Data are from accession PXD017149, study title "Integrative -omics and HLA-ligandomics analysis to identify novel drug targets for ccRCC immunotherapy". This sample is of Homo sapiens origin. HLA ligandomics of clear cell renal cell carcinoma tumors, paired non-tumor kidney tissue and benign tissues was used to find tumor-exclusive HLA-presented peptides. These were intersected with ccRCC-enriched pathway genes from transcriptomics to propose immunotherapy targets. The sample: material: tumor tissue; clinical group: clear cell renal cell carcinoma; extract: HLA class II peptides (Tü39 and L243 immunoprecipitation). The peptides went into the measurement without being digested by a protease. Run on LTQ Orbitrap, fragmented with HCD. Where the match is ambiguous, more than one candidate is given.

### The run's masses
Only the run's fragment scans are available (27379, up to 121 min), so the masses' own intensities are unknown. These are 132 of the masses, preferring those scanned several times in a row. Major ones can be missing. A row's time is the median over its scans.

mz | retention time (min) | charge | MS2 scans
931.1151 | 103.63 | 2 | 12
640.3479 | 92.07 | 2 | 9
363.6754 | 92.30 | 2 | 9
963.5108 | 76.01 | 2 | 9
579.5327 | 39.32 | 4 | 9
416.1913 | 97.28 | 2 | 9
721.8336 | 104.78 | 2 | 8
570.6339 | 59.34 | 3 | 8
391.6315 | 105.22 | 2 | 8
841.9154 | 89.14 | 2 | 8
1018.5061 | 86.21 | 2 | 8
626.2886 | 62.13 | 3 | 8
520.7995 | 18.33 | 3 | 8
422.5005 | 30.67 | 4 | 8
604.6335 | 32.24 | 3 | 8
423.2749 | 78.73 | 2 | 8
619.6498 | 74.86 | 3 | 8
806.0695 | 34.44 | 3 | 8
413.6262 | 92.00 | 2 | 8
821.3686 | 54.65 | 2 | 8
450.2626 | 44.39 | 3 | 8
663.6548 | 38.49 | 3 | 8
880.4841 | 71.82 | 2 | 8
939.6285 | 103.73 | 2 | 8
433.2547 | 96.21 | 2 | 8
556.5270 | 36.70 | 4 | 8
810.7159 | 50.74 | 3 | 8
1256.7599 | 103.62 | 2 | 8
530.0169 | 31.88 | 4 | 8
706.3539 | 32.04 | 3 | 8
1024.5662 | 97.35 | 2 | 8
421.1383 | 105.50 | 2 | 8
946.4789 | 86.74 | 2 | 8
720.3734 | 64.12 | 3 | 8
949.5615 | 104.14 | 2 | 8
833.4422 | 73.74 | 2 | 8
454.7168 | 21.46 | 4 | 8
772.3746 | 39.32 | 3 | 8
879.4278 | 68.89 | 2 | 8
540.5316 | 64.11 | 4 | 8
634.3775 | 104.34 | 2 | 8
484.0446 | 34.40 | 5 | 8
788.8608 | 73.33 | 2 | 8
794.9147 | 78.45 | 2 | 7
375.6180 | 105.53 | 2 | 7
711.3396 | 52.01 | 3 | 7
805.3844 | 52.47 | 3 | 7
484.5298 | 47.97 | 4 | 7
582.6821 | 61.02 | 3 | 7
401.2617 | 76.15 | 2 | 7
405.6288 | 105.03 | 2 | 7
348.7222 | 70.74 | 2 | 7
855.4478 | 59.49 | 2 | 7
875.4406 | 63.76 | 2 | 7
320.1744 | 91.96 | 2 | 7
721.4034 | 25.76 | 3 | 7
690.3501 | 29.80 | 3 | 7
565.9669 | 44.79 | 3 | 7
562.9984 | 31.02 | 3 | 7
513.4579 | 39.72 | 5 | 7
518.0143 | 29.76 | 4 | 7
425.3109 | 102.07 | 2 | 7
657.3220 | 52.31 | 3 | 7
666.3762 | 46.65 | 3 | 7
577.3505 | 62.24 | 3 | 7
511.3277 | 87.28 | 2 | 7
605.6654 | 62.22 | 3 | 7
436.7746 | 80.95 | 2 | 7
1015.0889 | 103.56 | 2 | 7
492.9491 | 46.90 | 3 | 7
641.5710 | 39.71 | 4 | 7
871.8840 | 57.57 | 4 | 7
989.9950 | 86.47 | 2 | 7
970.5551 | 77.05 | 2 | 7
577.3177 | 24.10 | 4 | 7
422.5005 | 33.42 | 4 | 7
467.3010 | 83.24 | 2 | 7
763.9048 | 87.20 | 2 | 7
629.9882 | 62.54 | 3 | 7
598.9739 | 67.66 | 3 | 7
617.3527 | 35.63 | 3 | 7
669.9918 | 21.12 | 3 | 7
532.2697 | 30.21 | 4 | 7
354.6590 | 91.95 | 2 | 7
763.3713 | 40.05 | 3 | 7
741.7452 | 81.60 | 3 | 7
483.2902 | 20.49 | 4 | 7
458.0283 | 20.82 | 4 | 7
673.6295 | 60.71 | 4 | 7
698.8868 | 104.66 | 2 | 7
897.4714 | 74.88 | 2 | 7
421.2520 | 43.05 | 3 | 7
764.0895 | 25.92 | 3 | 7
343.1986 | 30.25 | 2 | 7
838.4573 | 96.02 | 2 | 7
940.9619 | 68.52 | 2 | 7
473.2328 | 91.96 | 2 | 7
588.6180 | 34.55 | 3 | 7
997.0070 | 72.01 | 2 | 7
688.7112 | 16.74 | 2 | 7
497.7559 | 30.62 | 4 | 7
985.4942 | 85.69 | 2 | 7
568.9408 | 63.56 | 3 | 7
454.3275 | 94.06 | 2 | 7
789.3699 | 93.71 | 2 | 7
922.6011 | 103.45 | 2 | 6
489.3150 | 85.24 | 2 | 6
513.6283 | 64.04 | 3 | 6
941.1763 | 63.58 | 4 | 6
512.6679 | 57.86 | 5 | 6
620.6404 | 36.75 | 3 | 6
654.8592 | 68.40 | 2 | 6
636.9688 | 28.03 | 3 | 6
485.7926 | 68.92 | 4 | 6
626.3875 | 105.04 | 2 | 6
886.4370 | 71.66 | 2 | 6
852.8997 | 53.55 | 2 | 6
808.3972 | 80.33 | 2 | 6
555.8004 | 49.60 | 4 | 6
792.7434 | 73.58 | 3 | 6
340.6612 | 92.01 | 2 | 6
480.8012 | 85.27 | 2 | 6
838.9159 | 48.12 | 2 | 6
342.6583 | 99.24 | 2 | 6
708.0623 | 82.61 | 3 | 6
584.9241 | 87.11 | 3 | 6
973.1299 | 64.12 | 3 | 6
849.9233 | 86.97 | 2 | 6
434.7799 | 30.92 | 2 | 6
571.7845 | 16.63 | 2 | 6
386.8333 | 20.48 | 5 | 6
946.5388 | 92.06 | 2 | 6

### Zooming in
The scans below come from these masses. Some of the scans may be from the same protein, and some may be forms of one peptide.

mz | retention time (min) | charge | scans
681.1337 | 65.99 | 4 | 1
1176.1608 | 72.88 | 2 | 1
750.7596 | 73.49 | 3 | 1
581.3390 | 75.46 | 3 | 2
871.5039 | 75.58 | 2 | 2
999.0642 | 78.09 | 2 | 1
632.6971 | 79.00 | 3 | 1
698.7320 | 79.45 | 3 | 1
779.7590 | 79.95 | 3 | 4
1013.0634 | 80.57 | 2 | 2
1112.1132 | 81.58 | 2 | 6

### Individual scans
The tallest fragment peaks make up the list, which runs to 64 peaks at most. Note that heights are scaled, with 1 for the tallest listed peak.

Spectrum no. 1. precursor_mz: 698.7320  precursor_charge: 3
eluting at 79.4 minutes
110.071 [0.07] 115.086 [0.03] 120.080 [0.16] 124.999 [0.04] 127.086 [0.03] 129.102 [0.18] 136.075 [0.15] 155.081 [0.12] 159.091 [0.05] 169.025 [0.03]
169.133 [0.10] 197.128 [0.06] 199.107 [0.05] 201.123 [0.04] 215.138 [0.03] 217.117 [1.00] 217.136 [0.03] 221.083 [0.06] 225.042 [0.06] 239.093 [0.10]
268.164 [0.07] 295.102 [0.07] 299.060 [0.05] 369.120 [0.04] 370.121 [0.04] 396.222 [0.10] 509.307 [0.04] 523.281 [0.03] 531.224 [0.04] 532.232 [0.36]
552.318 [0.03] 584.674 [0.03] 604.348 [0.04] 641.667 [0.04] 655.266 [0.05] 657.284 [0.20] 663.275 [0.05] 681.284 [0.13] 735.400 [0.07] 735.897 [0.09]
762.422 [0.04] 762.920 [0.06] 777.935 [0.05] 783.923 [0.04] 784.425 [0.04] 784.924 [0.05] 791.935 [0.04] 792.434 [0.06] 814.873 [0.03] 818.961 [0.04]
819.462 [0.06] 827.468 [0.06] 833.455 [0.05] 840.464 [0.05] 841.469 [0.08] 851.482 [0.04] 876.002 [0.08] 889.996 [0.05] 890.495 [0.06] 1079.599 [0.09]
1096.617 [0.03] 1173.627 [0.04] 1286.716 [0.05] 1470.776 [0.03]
Call: PGLQIWRVEKFDLVPVPT, 0.99
From: Gelsolin (GSN, P06396)
Fragment matches: [(120.080, "immonium F"), (127.086, "a2"), (155.081, "b2"), (159.091, "immonium W"), (169.133, "internal VP-CO"), (197.128, "internal VP"), (199.107, "y2-H2O"), (217.117, "y2"), (268.164, "b3"), (396.222, "b4"), (509.307, "b5"), (604.348, "b10^2"), (735.400, "b12^2"), (735.897, "b12^2 M+1"), (784.425, "y13-H2O^2"), (784.924, "y13-NH3^2"), (791.935, "b13^2"), (792.434, "b13^2 M+1"), (841.469, "b14^2"), (851.482, "b7"), (889.996, "b15^2"), (890.495, "b15^2 M+1"), (1079.599, "b9")]

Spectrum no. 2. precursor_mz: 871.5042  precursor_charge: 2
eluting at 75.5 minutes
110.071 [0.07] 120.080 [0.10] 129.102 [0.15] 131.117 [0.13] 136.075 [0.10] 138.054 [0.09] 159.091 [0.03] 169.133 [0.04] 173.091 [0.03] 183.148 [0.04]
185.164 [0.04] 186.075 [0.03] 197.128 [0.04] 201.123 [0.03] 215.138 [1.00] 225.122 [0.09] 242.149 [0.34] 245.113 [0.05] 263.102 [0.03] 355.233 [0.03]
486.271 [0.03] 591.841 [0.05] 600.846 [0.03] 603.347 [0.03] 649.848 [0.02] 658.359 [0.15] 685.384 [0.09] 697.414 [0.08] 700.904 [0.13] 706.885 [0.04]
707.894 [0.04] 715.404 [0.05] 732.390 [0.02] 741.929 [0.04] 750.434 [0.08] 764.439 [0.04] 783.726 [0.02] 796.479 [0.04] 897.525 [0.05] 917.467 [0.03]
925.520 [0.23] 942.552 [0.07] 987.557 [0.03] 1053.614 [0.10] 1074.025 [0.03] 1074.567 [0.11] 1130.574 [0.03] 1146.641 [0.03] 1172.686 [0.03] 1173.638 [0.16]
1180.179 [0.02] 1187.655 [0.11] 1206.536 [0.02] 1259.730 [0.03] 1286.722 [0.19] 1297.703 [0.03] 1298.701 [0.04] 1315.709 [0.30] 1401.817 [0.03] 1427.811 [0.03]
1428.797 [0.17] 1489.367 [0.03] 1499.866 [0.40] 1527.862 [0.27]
Call: LQIWRVEKFDLVPV, 0.99
From: Gelsolin (GSN, P06396)
Fragment matches: [(120.080, "immonium F"), (159.091, "immonium W"), (197.128, "y2-H2O"), (215.138, "y2"), (225.122, "b2-NH3"), (242.149, "b2"), (263.102, "internal FD"), (355.233, "b3"), (591.841, "b9-H2O^2"), (600.846, "b9^2"), (649.848, "b10-NH3^2"), (658.359, "b10^2"), (685.384, "y11-H2O^2"), (697.414, "b5"), (741.929, "y12-H2O^2"), (764.439, "b12^2"), (796.479, "b6"), (897.525, "a7"), (925.520, "b7"), (1053.614, "b8"), (1297.703, "b10-H2O"), (1298.701, "b10-H2O M+1"), (1315.709, "b10"), (1428.797, "b11"), (1499.866, "a12"), (1527.862, "b12")]

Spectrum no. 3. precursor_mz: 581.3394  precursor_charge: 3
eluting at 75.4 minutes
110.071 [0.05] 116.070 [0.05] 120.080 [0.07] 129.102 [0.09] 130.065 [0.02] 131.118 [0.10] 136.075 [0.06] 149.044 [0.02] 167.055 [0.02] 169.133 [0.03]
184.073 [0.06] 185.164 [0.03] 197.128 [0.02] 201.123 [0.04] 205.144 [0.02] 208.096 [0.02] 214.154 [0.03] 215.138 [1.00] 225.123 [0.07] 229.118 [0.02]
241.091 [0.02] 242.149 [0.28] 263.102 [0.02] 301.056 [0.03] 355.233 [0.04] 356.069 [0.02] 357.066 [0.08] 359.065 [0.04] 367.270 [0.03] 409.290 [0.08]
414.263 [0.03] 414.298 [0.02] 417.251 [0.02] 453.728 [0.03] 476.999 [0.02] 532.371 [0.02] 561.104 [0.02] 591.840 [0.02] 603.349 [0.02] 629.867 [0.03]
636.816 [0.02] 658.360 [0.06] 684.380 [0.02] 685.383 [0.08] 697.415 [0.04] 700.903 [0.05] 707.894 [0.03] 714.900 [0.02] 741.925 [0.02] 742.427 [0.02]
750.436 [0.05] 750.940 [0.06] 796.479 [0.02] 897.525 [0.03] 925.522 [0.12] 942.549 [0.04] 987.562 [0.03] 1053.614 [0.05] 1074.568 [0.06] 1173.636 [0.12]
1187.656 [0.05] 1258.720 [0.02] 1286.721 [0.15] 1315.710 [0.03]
Same neutral mass as scan 2, in a different charge state and at about the same time. The peaks in common include that scan's b3, b5, b6, b7, b8, b10, b10^2 and y2.
Call: LQIWRVEKFDLVPV, 0.99
From: Gelsolin (GSN, P06396)
Fragment matches: [(120.080, "immonium F"), (197.128, "y2-H2O"), (201.123, "internal VE-CO"), (214.154, "a2"), (215.138, "y2"), (225.123, "b2-NH3"), (229.118, "internal VE"), (242.149, "b2"), (263.102, "internal FD"), (355.233, "b3"), (591.840, "b9-H2O^2"), (658.360, "b10^2"), (685.383, "y11-H2O^2"), (697.415, "b5"), (714.900, "b11^2"), (741.925, "y12-H2O^2"), (742.427, "y12-H2O^2 M+1"), (796.479, "b6"), (897.525, "a7"), (925.522, "b7"), (1053.614, "b8"), (1315.710, "b10")]

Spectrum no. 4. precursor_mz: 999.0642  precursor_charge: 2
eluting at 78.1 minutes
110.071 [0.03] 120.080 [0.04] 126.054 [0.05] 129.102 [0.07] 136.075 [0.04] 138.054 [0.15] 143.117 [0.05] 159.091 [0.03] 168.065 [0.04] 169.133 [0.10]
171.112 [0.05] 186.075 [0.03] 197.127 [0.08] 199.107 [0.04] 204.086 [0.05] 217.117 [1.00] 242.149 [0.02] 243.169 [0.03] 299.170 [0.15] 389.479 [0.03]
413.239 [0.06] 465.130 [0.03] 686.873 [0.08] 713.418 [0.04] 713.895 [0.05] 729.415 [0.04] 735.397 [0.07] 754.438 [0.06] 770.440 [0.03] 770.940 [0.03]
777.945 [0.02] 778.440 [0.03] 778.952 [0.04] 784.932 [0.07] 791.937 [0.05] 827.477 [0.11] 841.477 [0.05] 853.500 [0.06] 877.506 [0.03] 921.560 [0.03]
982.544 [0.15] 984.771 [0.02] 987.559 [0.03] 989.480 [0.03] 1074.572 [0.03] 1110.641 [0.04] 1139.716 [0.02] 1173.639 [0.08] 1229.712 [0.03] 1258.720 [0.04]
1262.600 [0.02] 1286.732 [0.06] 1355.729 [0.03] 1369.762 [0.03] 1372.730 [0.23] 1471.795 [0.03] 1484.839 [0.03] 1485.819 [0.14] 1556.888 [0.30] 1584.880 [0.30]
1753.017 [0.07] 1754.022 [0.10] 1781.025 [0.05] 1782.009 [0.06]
Against scan 1, this peptide measures about 97.06 Da lighter. The peaks in common include that scan's y2. Shifted by that mass, divided by the ion's charge: that scan's b4 to 299.170 (b3 here), b7 to 754.438 (b6 here), b9 to 982.544 (b8 here), b12^2 to 686.873 (b11^2 here), b15^2 to 841.477 (b14^2 here).
Call: GLQIWRVEKFDLVPVPT, 0.99
From: Gelsolin (GSN, P06396)
Fragment matches: [(120.080, "immonium F"), (143.117, "a2"), (159.091, "immonium W"), (169.133, "internal VP-CO"), (171.112, "b2"), (197.127, "internal VP"), (199.107, "y2-H2O"), (217.117, "y2"), (242.149, "internal LQ"), (299.170, "b3"), (413.239, "y4"), (686.873, "b11^2"), (754.438, "b6"), (784.932, "y13-NH3^2"), (841.477, "b14^2"), (853.500, "b7"), (982.544, "b8"), (1110.641, "b9"), (1355.729, "b11-NH3"), (1372.730, "b11"), (1485.819, "b12"), (1556.888, "a13"), (1584.880, "b13"), (1753.017, "a15"), (1754.022, "a15 M+1"), (1781.025, "b15")]

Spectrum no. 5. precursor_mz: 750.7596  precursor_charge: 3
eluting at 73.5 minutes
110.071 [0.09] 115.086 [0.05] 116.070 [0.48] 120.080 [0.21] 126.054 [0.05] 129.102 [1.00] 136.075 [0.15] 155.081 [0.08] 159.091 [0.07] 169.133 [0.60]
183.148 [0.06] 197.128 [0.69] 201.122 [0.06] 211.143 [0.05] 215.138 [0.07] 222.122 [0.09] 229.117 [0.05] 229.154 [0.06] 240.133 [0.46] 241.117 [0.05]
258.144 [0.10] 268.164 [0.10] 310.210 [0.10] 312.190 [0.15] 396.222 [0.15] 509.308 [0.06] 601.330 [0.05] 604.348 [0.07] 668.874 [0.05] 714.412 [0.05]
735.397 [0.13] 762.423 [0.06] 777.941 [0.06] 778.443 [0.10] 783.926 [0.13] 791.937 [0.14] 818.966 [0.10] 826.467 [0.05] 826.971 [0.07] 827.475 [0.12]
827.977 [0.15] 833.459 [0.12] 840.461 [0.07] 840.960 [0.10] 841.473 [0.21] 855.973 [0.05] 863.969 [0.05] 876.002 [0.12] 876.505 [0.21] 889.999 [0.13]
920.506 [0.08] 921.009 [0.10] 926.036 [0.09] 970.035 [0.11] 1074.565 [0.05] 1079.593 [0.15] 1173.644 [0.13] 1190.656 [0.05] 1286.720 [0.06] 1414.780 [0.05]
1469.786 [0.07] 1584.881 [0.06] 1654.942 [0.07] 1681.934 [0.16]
Call: KEPGLQIWRVEKFDLVPVP, 0.90
From: Gelsolin (GSN, P06396)
Fragment matches: [(116.070, "y1"), (120.080, "immonium F"), (159.091, "immonium W"), (197.128, "y2-H2O"), (215.138, "y2"), (240.133, "b2-H2O"), (241.117, "b2-NH3"), (258.144, "b2"), (268.164, "internal PGL"), (310.210, "internal LVP"), (312.190, "y3"), (396.222, "internal PGLQ"), (509.308, "internal PGLQI"), (604.348, "b10^2"), (668.874, "b11^2"), (863.969, "b14^2"), (920.506, "b15^2"), (921.009, "b15^2 M+1"), (970.035, "b16^2"), (1190.656, "b10-NH3")]

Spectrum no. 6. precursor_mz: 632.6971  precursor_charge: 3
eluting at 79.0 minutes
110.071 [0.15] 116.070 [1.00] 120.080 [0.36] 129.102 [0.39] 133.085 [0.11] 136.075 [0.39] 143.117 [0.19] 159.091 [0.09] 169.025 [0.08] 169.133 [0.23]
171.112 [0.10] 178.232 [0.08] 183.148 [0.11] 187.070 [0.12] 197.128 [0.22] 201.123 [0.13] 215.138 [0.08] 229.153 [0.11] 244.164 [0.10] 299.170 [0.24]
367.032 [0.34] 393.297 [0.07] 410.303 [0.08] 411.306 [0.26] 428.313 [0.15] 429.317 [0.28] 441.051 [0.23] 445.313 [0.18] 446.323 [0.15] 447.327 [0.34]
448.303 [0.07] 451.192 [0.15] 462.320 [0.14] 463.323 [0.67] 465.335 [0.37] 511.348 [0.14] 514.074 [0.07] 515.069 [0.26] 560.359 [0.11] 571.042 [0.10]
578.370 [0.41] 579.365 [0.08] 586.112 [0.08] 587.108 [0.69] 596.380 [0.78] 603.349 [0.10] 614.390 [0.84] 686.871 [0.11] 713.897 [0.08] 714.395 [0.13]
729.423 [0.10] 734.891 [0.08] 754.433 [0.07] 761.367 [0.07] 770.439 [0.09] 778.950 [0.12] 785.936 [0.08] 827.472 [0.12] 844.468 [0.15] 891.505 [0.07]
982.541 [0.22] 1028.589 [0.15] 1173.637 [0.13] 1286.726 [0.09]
Relative to scan 4, the neutral mass is about 101.04 Da lighter. The peaks in common include that scan's b2, b3, b6, b8 and b11^2. Shifted by that mass: scan 4's y2 to 116.070 (y1 here).
Call: GLQIWRVEKFDLVPVP, 0.90
From: Gelsolin (GSN, P06396)
Fragment matches: [(116.070, "y1"), (120.080, "immonium F"), (143.117, "a2"), (159.091, "immonium W"), (171.112, "b2"), (197.128, "y2-H2O"), (215.138, "y2"), (299.170, "b3"), (686.871, "b11^2"), (734.891, "b12-NH3^2"), (754.433, "b6"), (982.541, "b8")]

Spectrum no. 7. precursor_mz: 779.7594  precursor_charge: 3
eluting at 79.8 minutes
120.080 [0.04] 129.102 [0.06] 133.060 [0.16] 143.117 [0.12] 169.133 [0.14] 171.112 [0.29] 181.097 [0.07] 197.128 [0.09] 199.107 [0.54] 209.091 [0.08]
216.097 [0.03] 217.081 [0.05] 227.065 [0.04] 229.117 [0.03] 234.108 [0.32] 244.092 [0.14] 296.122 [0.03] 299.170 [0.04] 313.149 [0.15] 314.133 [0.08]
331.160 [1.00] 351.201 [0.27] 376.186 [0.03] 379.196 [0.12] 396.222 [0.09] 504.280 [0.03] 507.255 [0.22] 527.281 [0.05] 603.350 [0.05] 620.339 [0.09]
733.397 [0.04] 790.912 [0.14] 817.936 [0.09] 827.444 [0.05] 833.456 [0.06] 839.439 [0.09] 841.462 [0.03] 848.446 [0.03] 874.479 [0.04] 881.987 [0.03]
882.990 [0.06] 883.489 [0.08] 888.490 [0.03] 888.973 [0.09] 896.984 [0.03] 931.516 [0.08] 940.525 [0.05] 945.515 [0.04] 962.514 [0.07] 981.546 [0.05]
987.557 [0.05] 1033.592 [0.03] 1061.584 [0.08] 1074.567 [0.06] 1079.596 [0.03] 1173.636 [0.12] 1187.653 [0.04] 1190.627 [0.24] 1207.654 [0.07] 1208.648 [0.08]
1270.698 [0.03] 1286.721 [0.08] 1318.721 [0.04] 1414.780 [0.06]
Call: EPGLQIWRVEKFDLVPVPTN, 0.90
From: Gelsolin (GSN, P06396)
Fragment matches: [(120.080, "immonium F"), (133.060, "y1"), (143.117, "internal GL-CO"), (169.133, "internal VP-CO"), (171.112, "internal GL"), (197.128, "internal VP"), (199.107, "a2"), (209.091, "b2-H2O"), (216.097, "y2-H2O"), (217.081, "y2-NH3"), (229.117, "internal VE"), (234.108, "y2"), (299.170, "internal GLQ"), (313.149, "y3-H2O"), (314.133, "y3-NH3"), (331.160, "y3"), (376.186, "internal FDL"), (379.196, "b4-H2O"), (396.222, "internal PGLQ"), (504.280, "internal VEKF"), (507.255, "b5-H2O"), (527.281, "y5"), (620.339, "b6-H2O"), (733.397, "b12-H2O^2"), (790.912, "b13-H2O^2"), (841.462, "y14-H2O^2"), (896.984, "b15-H2O^2"), (945.515, "b16-H2O^2"), (962.514, "b8-H2O"), (1061.584, "b9-H2O"), (1079.596, "b9"), (1190.627, "b10-H2O"), (1208.648, "b10"), (1318.721, "b11-H2O")]

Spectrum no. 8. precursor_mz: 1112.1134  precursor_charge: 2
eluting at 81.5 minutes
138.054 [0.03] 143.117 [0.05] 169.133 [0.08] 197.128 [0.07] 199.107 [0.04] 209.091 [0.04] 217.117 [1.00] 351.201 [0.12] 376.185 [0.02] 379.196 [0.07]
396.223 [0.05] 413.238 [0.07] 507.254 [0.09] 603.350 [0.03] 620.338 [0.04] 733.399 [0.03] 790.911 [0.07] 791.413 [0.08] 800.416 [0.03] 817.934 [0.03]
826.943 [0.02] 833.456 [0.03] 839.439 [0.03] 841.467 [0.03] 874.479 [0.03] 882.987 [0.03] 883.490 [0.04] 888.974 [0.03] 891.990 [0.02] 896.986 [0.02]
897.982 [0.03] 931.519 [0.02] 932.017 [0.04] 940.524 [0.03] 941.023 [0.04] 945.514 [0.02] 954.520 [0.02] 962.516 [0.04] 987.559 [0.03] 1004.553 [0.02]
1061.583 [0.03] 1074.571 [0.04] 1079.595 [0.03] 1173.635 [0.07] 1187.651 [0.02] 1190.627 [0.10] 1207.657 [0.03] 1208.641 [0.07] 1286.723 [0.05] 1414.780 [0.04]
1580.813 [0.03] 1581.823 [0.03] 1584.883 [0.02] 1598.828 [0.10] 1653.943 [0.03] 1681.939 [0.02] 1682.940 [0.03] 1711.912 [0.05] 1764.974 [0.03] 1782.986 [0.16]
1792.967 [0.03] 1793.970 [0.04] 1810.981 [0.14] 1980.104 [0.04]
Against scan 7, this peptide measures about 114.04 Da lighter. The peaks in common include that scan's b9 and b10. Moved by the same mass: scan 7's y3 to 217.117 (y2 here), y5 to 413.238 (y4 here).
Call: EPGLQIWRVEKFDLVPVPT, 0.90
From: Gelsolin (GSN, P06396)
Fragment matches: [(169.133, "internal VP-CO"), (197.128, "internal VP"), (199.107, "a2"), (209.091, "b2-H2O"), (217.117, "y2"), (376.185, "internal FDL"), (379.196, "b4-H2O"), (396.223, "internal PGLQ"), (413.238, "y4"), (507.254, "b5-H2O"), (620.338, "b6-H2O"), (733.399, "b12-H2O^2"), (790.911, "b13-H2O^2"), (791.413, "b13-H2O^2 M+1"), (841.467, "y14-NH3^2"), (896.986, "b15-H2O^2"), (945.514, "b16-H2O^2"), (954.520, "b16^2"), (962.516, "b8-H2O"), (1061.583, "b9-H2O"), (1079.595, "b9"), (1190.627, "b10-H2O"), (1208.641, "b10"), (1580.813, "b13-H2O"), (1581.823, "b13-H2O M+1"), (1598.828, "b13"), (1681.939, "y14-NH3"), (1682.940, "y14-NH3 M+1"), (1711.912, "b14"), (1782.986, "a15"), (1792.967, "b15-H2O"), (1793.970, "b15-H2O M+1"), (1810.981, "b15"), (1980.104, "y17-NH3")]

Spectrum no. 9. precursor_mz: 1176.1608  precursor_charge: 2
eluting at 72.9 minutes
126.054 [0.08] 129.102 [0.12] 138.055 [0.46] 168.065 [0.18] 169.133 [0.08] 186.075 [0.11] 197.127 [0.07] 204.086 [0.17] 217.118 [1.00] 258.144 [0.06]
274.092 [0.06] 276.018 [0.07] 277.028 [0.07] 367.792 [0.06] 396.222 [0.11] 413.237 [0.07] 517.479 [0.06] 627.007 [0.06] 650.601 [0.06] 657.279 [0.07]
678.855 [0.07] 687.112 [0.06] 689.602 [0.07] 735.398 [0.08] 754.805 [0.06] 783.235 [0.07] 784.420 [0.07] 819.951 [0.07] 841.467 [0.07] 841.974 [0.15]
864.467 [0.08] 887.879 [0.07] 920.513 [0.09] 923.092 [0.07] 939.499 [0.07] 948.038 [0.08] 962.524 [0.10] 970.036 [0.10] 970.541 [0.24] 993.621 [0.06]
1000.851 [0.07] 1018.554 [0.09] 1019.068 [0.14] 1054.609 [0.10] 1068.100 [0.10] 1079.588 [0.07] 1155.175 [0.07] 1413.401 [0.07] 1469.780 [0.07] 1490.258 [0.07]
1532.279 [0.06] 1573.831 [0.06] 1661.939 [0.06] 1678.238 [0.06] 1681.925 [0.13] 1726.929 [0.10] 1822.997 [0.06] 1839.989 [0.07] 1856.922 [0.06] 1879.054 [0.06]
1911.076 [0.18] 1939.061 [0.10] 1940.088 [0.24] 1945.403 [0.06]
Relative to scan 5, the neutral mass is about 101.05 Da heavier. Recurring here: that scan's b2, b15^2 and b16^2. Shifted by that mass: scan 5's y1 to 217.118 (y2 here), y3 to 413.237 (y4 here).
Call: KEPGLQIWRVEKFDLVPVPT, 0.90
From: Gelsolin (GSN, P06396)
Fragment matches: [(217.118, "y2"), (258.144, "b2"), (396.222, "internal PGLQ"), (413.237, "y4"), (784.420, "y13-H2O^2"), (841.467, "y14-NH3^2"), (920.513, "b15^2"), (970.036, "b16^2"), (970.541, "y16^2"), (1018.554, "b17^2"), (1068.100, "b18^2"), (1681.925, "y14-NH3"), (1726.929, "b14"), (1822.997, "b15-NH3"), (1839.989, "b15"), (1911.076, "a16"), (1939.061, "b16"), (1940.088, "y16")]

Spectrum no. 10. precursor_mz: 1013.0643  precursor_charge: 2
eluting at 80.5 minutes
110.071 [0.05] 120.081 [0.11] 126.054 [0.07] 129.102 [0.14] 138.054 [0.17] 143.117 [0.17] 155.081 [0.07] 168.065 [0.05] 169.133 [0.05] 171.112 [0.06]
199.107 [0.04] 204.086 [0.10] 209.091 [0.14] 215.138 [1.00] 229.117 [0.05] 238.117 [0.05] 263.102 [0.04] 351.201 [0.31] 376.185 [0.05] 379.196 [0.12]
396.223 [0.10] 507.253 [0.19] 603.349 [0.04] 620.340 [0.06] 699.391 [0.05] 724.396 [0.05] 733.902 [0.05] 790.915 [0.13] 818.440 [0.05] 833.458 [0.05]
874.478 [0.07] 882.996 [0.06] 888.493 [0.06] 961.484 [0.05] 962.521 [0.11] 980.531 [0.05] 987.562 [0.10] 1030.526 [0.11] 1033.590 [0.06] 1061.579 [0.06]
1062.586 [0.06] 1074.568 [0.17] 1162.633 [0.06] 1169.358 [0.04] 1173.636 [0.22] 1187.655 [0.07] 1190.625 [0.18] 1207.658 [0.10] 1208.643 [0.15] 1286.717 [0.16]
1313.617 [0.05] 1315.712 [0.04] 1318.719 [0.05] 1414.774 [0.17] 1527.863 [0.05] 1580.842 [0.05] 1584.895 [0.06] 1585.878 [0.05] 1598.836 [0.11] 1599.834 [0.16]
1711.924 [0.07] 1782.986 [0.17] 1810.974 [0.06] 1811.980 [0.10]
Compared with scan 8, the neutral mass is about 198.10 Da lighter. Recurring here: scan 8's b10, b13, b14 and b15. Moved by the same mass: scan 8's y4 to 215.138 (y2 here).
Call: EPGLQIWRVEKFDLVPV, 0.90
From: Gelsolin (GSN, P06396)
Fragment matches: [(120.081, "immonium F"), (143.117, "internal GL-CO"), (155.081, "internal PG"), (171.112, "internal GL"), (199.107, "a2"), (209.091, "b2-H2O"), (215.138, "y2"), (229.117, "internal VE"), (263.102, "internal FD"), (376.185, "internal FDL"), (379.196, "b4-H2O"), (396.223, "internal PGLQ"), (507.253, "b5-H2O"), (620.340, "b6-H2O"), (733.902, "b12-NH3^2"), (790.915, "b13-H2O^2"), (962.521, "b8-H2O"), (980.531, "b8"), (1061.579, "b9-H2O"), (1062.586, "b9-NH3"), (1190.625, "b10-H2O"), (1208.643, "b10"), (1318.719, "b11-H2O"), (1580.842, "b13-H2O"), (1598.836, "b13"), (1599.834, "b13 M+1"), (1711.924, "b14"), (1782.986, "a15"), (1810.974, "b15"), (1811.980, "b15 M+1")]

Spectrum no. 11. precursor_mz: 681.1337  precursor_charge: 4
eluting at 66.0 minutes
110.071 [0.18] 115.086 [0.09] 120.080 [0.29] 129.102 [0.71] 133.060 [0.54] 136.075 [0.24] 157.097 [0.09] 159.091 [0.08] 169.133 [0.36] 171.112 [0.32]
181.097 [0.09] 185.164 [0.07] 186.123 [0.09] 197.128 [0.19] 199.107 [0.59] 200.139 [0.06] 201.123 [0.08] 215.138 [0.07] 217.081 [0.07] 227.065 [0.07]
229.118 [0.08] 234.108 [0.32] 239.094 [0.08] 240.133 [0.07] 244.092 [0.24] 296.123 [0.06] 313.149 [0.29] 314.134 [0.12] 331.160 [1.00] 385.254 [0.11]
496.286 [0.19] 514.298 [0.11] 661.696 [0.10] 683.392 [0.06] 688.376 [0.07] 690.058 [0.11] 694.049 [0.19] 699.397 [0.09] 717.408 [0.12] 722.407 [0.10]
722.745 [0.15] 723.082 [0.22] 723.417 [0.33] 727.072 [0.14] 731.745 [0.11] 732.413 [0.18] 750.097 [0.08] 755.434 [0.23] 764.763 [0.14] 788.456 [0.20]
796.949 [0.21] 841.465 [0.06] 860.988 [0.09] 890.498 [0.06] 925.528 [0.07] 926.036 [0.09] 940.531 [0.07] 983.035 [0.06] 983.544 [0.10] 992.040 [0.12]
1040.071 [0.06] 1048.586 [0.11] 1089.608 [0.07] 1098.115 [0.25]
Against scan 7, this peptide measures about 384.25 Da heavier. Shared peaks include that scan's y1, y2 and y3.
Call: KAGKEPGLQIWRVEKFDLVPVPTN, 0.99
From: Gelsolin (GSN, P06396)
Fragment matches: [(120.080, "b3-H2O^2"), (133.060, "y1"), (159.091, "immonium W"), (169.133, "internal VP-CO"), (171.112, "internal GL"), (181.097, "internal PT-H2O"), (186.123, "internal GK"), (197.128, "internal VP"), (199.107, "internal PT"), (200.139, "b2"), (201.123, "internal VE-CO"), (217.081, "y2-NH3"), (229.118, "internal VE"), (234.108, "y2"), (240.133, "b3-NH3"), (313.149, "y3-H2O"), (314.134, "y3-NH3"), (331.160, "y3"), (385.254, "b4"), (496.286, "b5-H2O"), (514.298, "b5"), (661.696, "b17^3"), (699.397, "b18^3"), (722.407, "y7-NH3"), (723.417, "b13-H2O^2"), (764.763, "b20^3"), (796.949, "b14^2"), (841.465, "y22^3"), (860.988, "b15^2"), (925.528, "b16-H2O^2"), (926.036, "b16-H2O^2 M+1"), (983.035, "b17-H2O^2"), (983.544, "b17-H2O^2 M+1"), (992.040, "b17^2"), (1040.071, "b18-NH3^2"), (1048.586, "b18^2"), (1089.608, "b19-NH3^2"), (1098.115, "b19^2")]

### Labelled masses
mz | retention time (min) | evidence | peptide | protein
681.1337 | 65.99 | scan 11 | KAGKEPGLQIWRVEKFDLVPVPTN | GSN
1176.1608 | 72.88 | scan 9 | KEPGLQIWRVEKFDLVPVPT | GSN
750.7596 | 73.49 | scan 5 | KEPGLQIWRVEKFDLVPVP | GSN
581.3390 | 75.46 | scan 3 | LQIWRVEKFDLVPV | GSN
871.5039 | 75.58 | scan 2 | LQIWRVEKFDLVPV | GSN
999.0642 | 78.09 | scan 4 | GLQIWRVEKFDLVPVPT | GSN
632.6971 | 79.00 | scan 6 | GLQIWRVEKFDLVPVP | GSN
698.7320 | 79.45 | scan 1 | PGLQIWRVEKFDLVPVPT | GSN
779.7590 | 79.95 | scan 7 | EPGLQIWRVEKFDLVPVPTN | GSN
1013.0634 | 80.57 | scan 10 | EPGLQIWRVEKFDLVPV | GSN
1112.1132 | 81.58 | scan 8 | EPGLQIWRVEKFDLVPVPT | GSN

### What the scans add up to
- Scans 1, 2, 3, 4, 5, 6, 7, 8, 9, 10 and 11: 10 peptides of Gelsolin (GSN, P06396). These scans cover residues 61-84 of its 782 residues.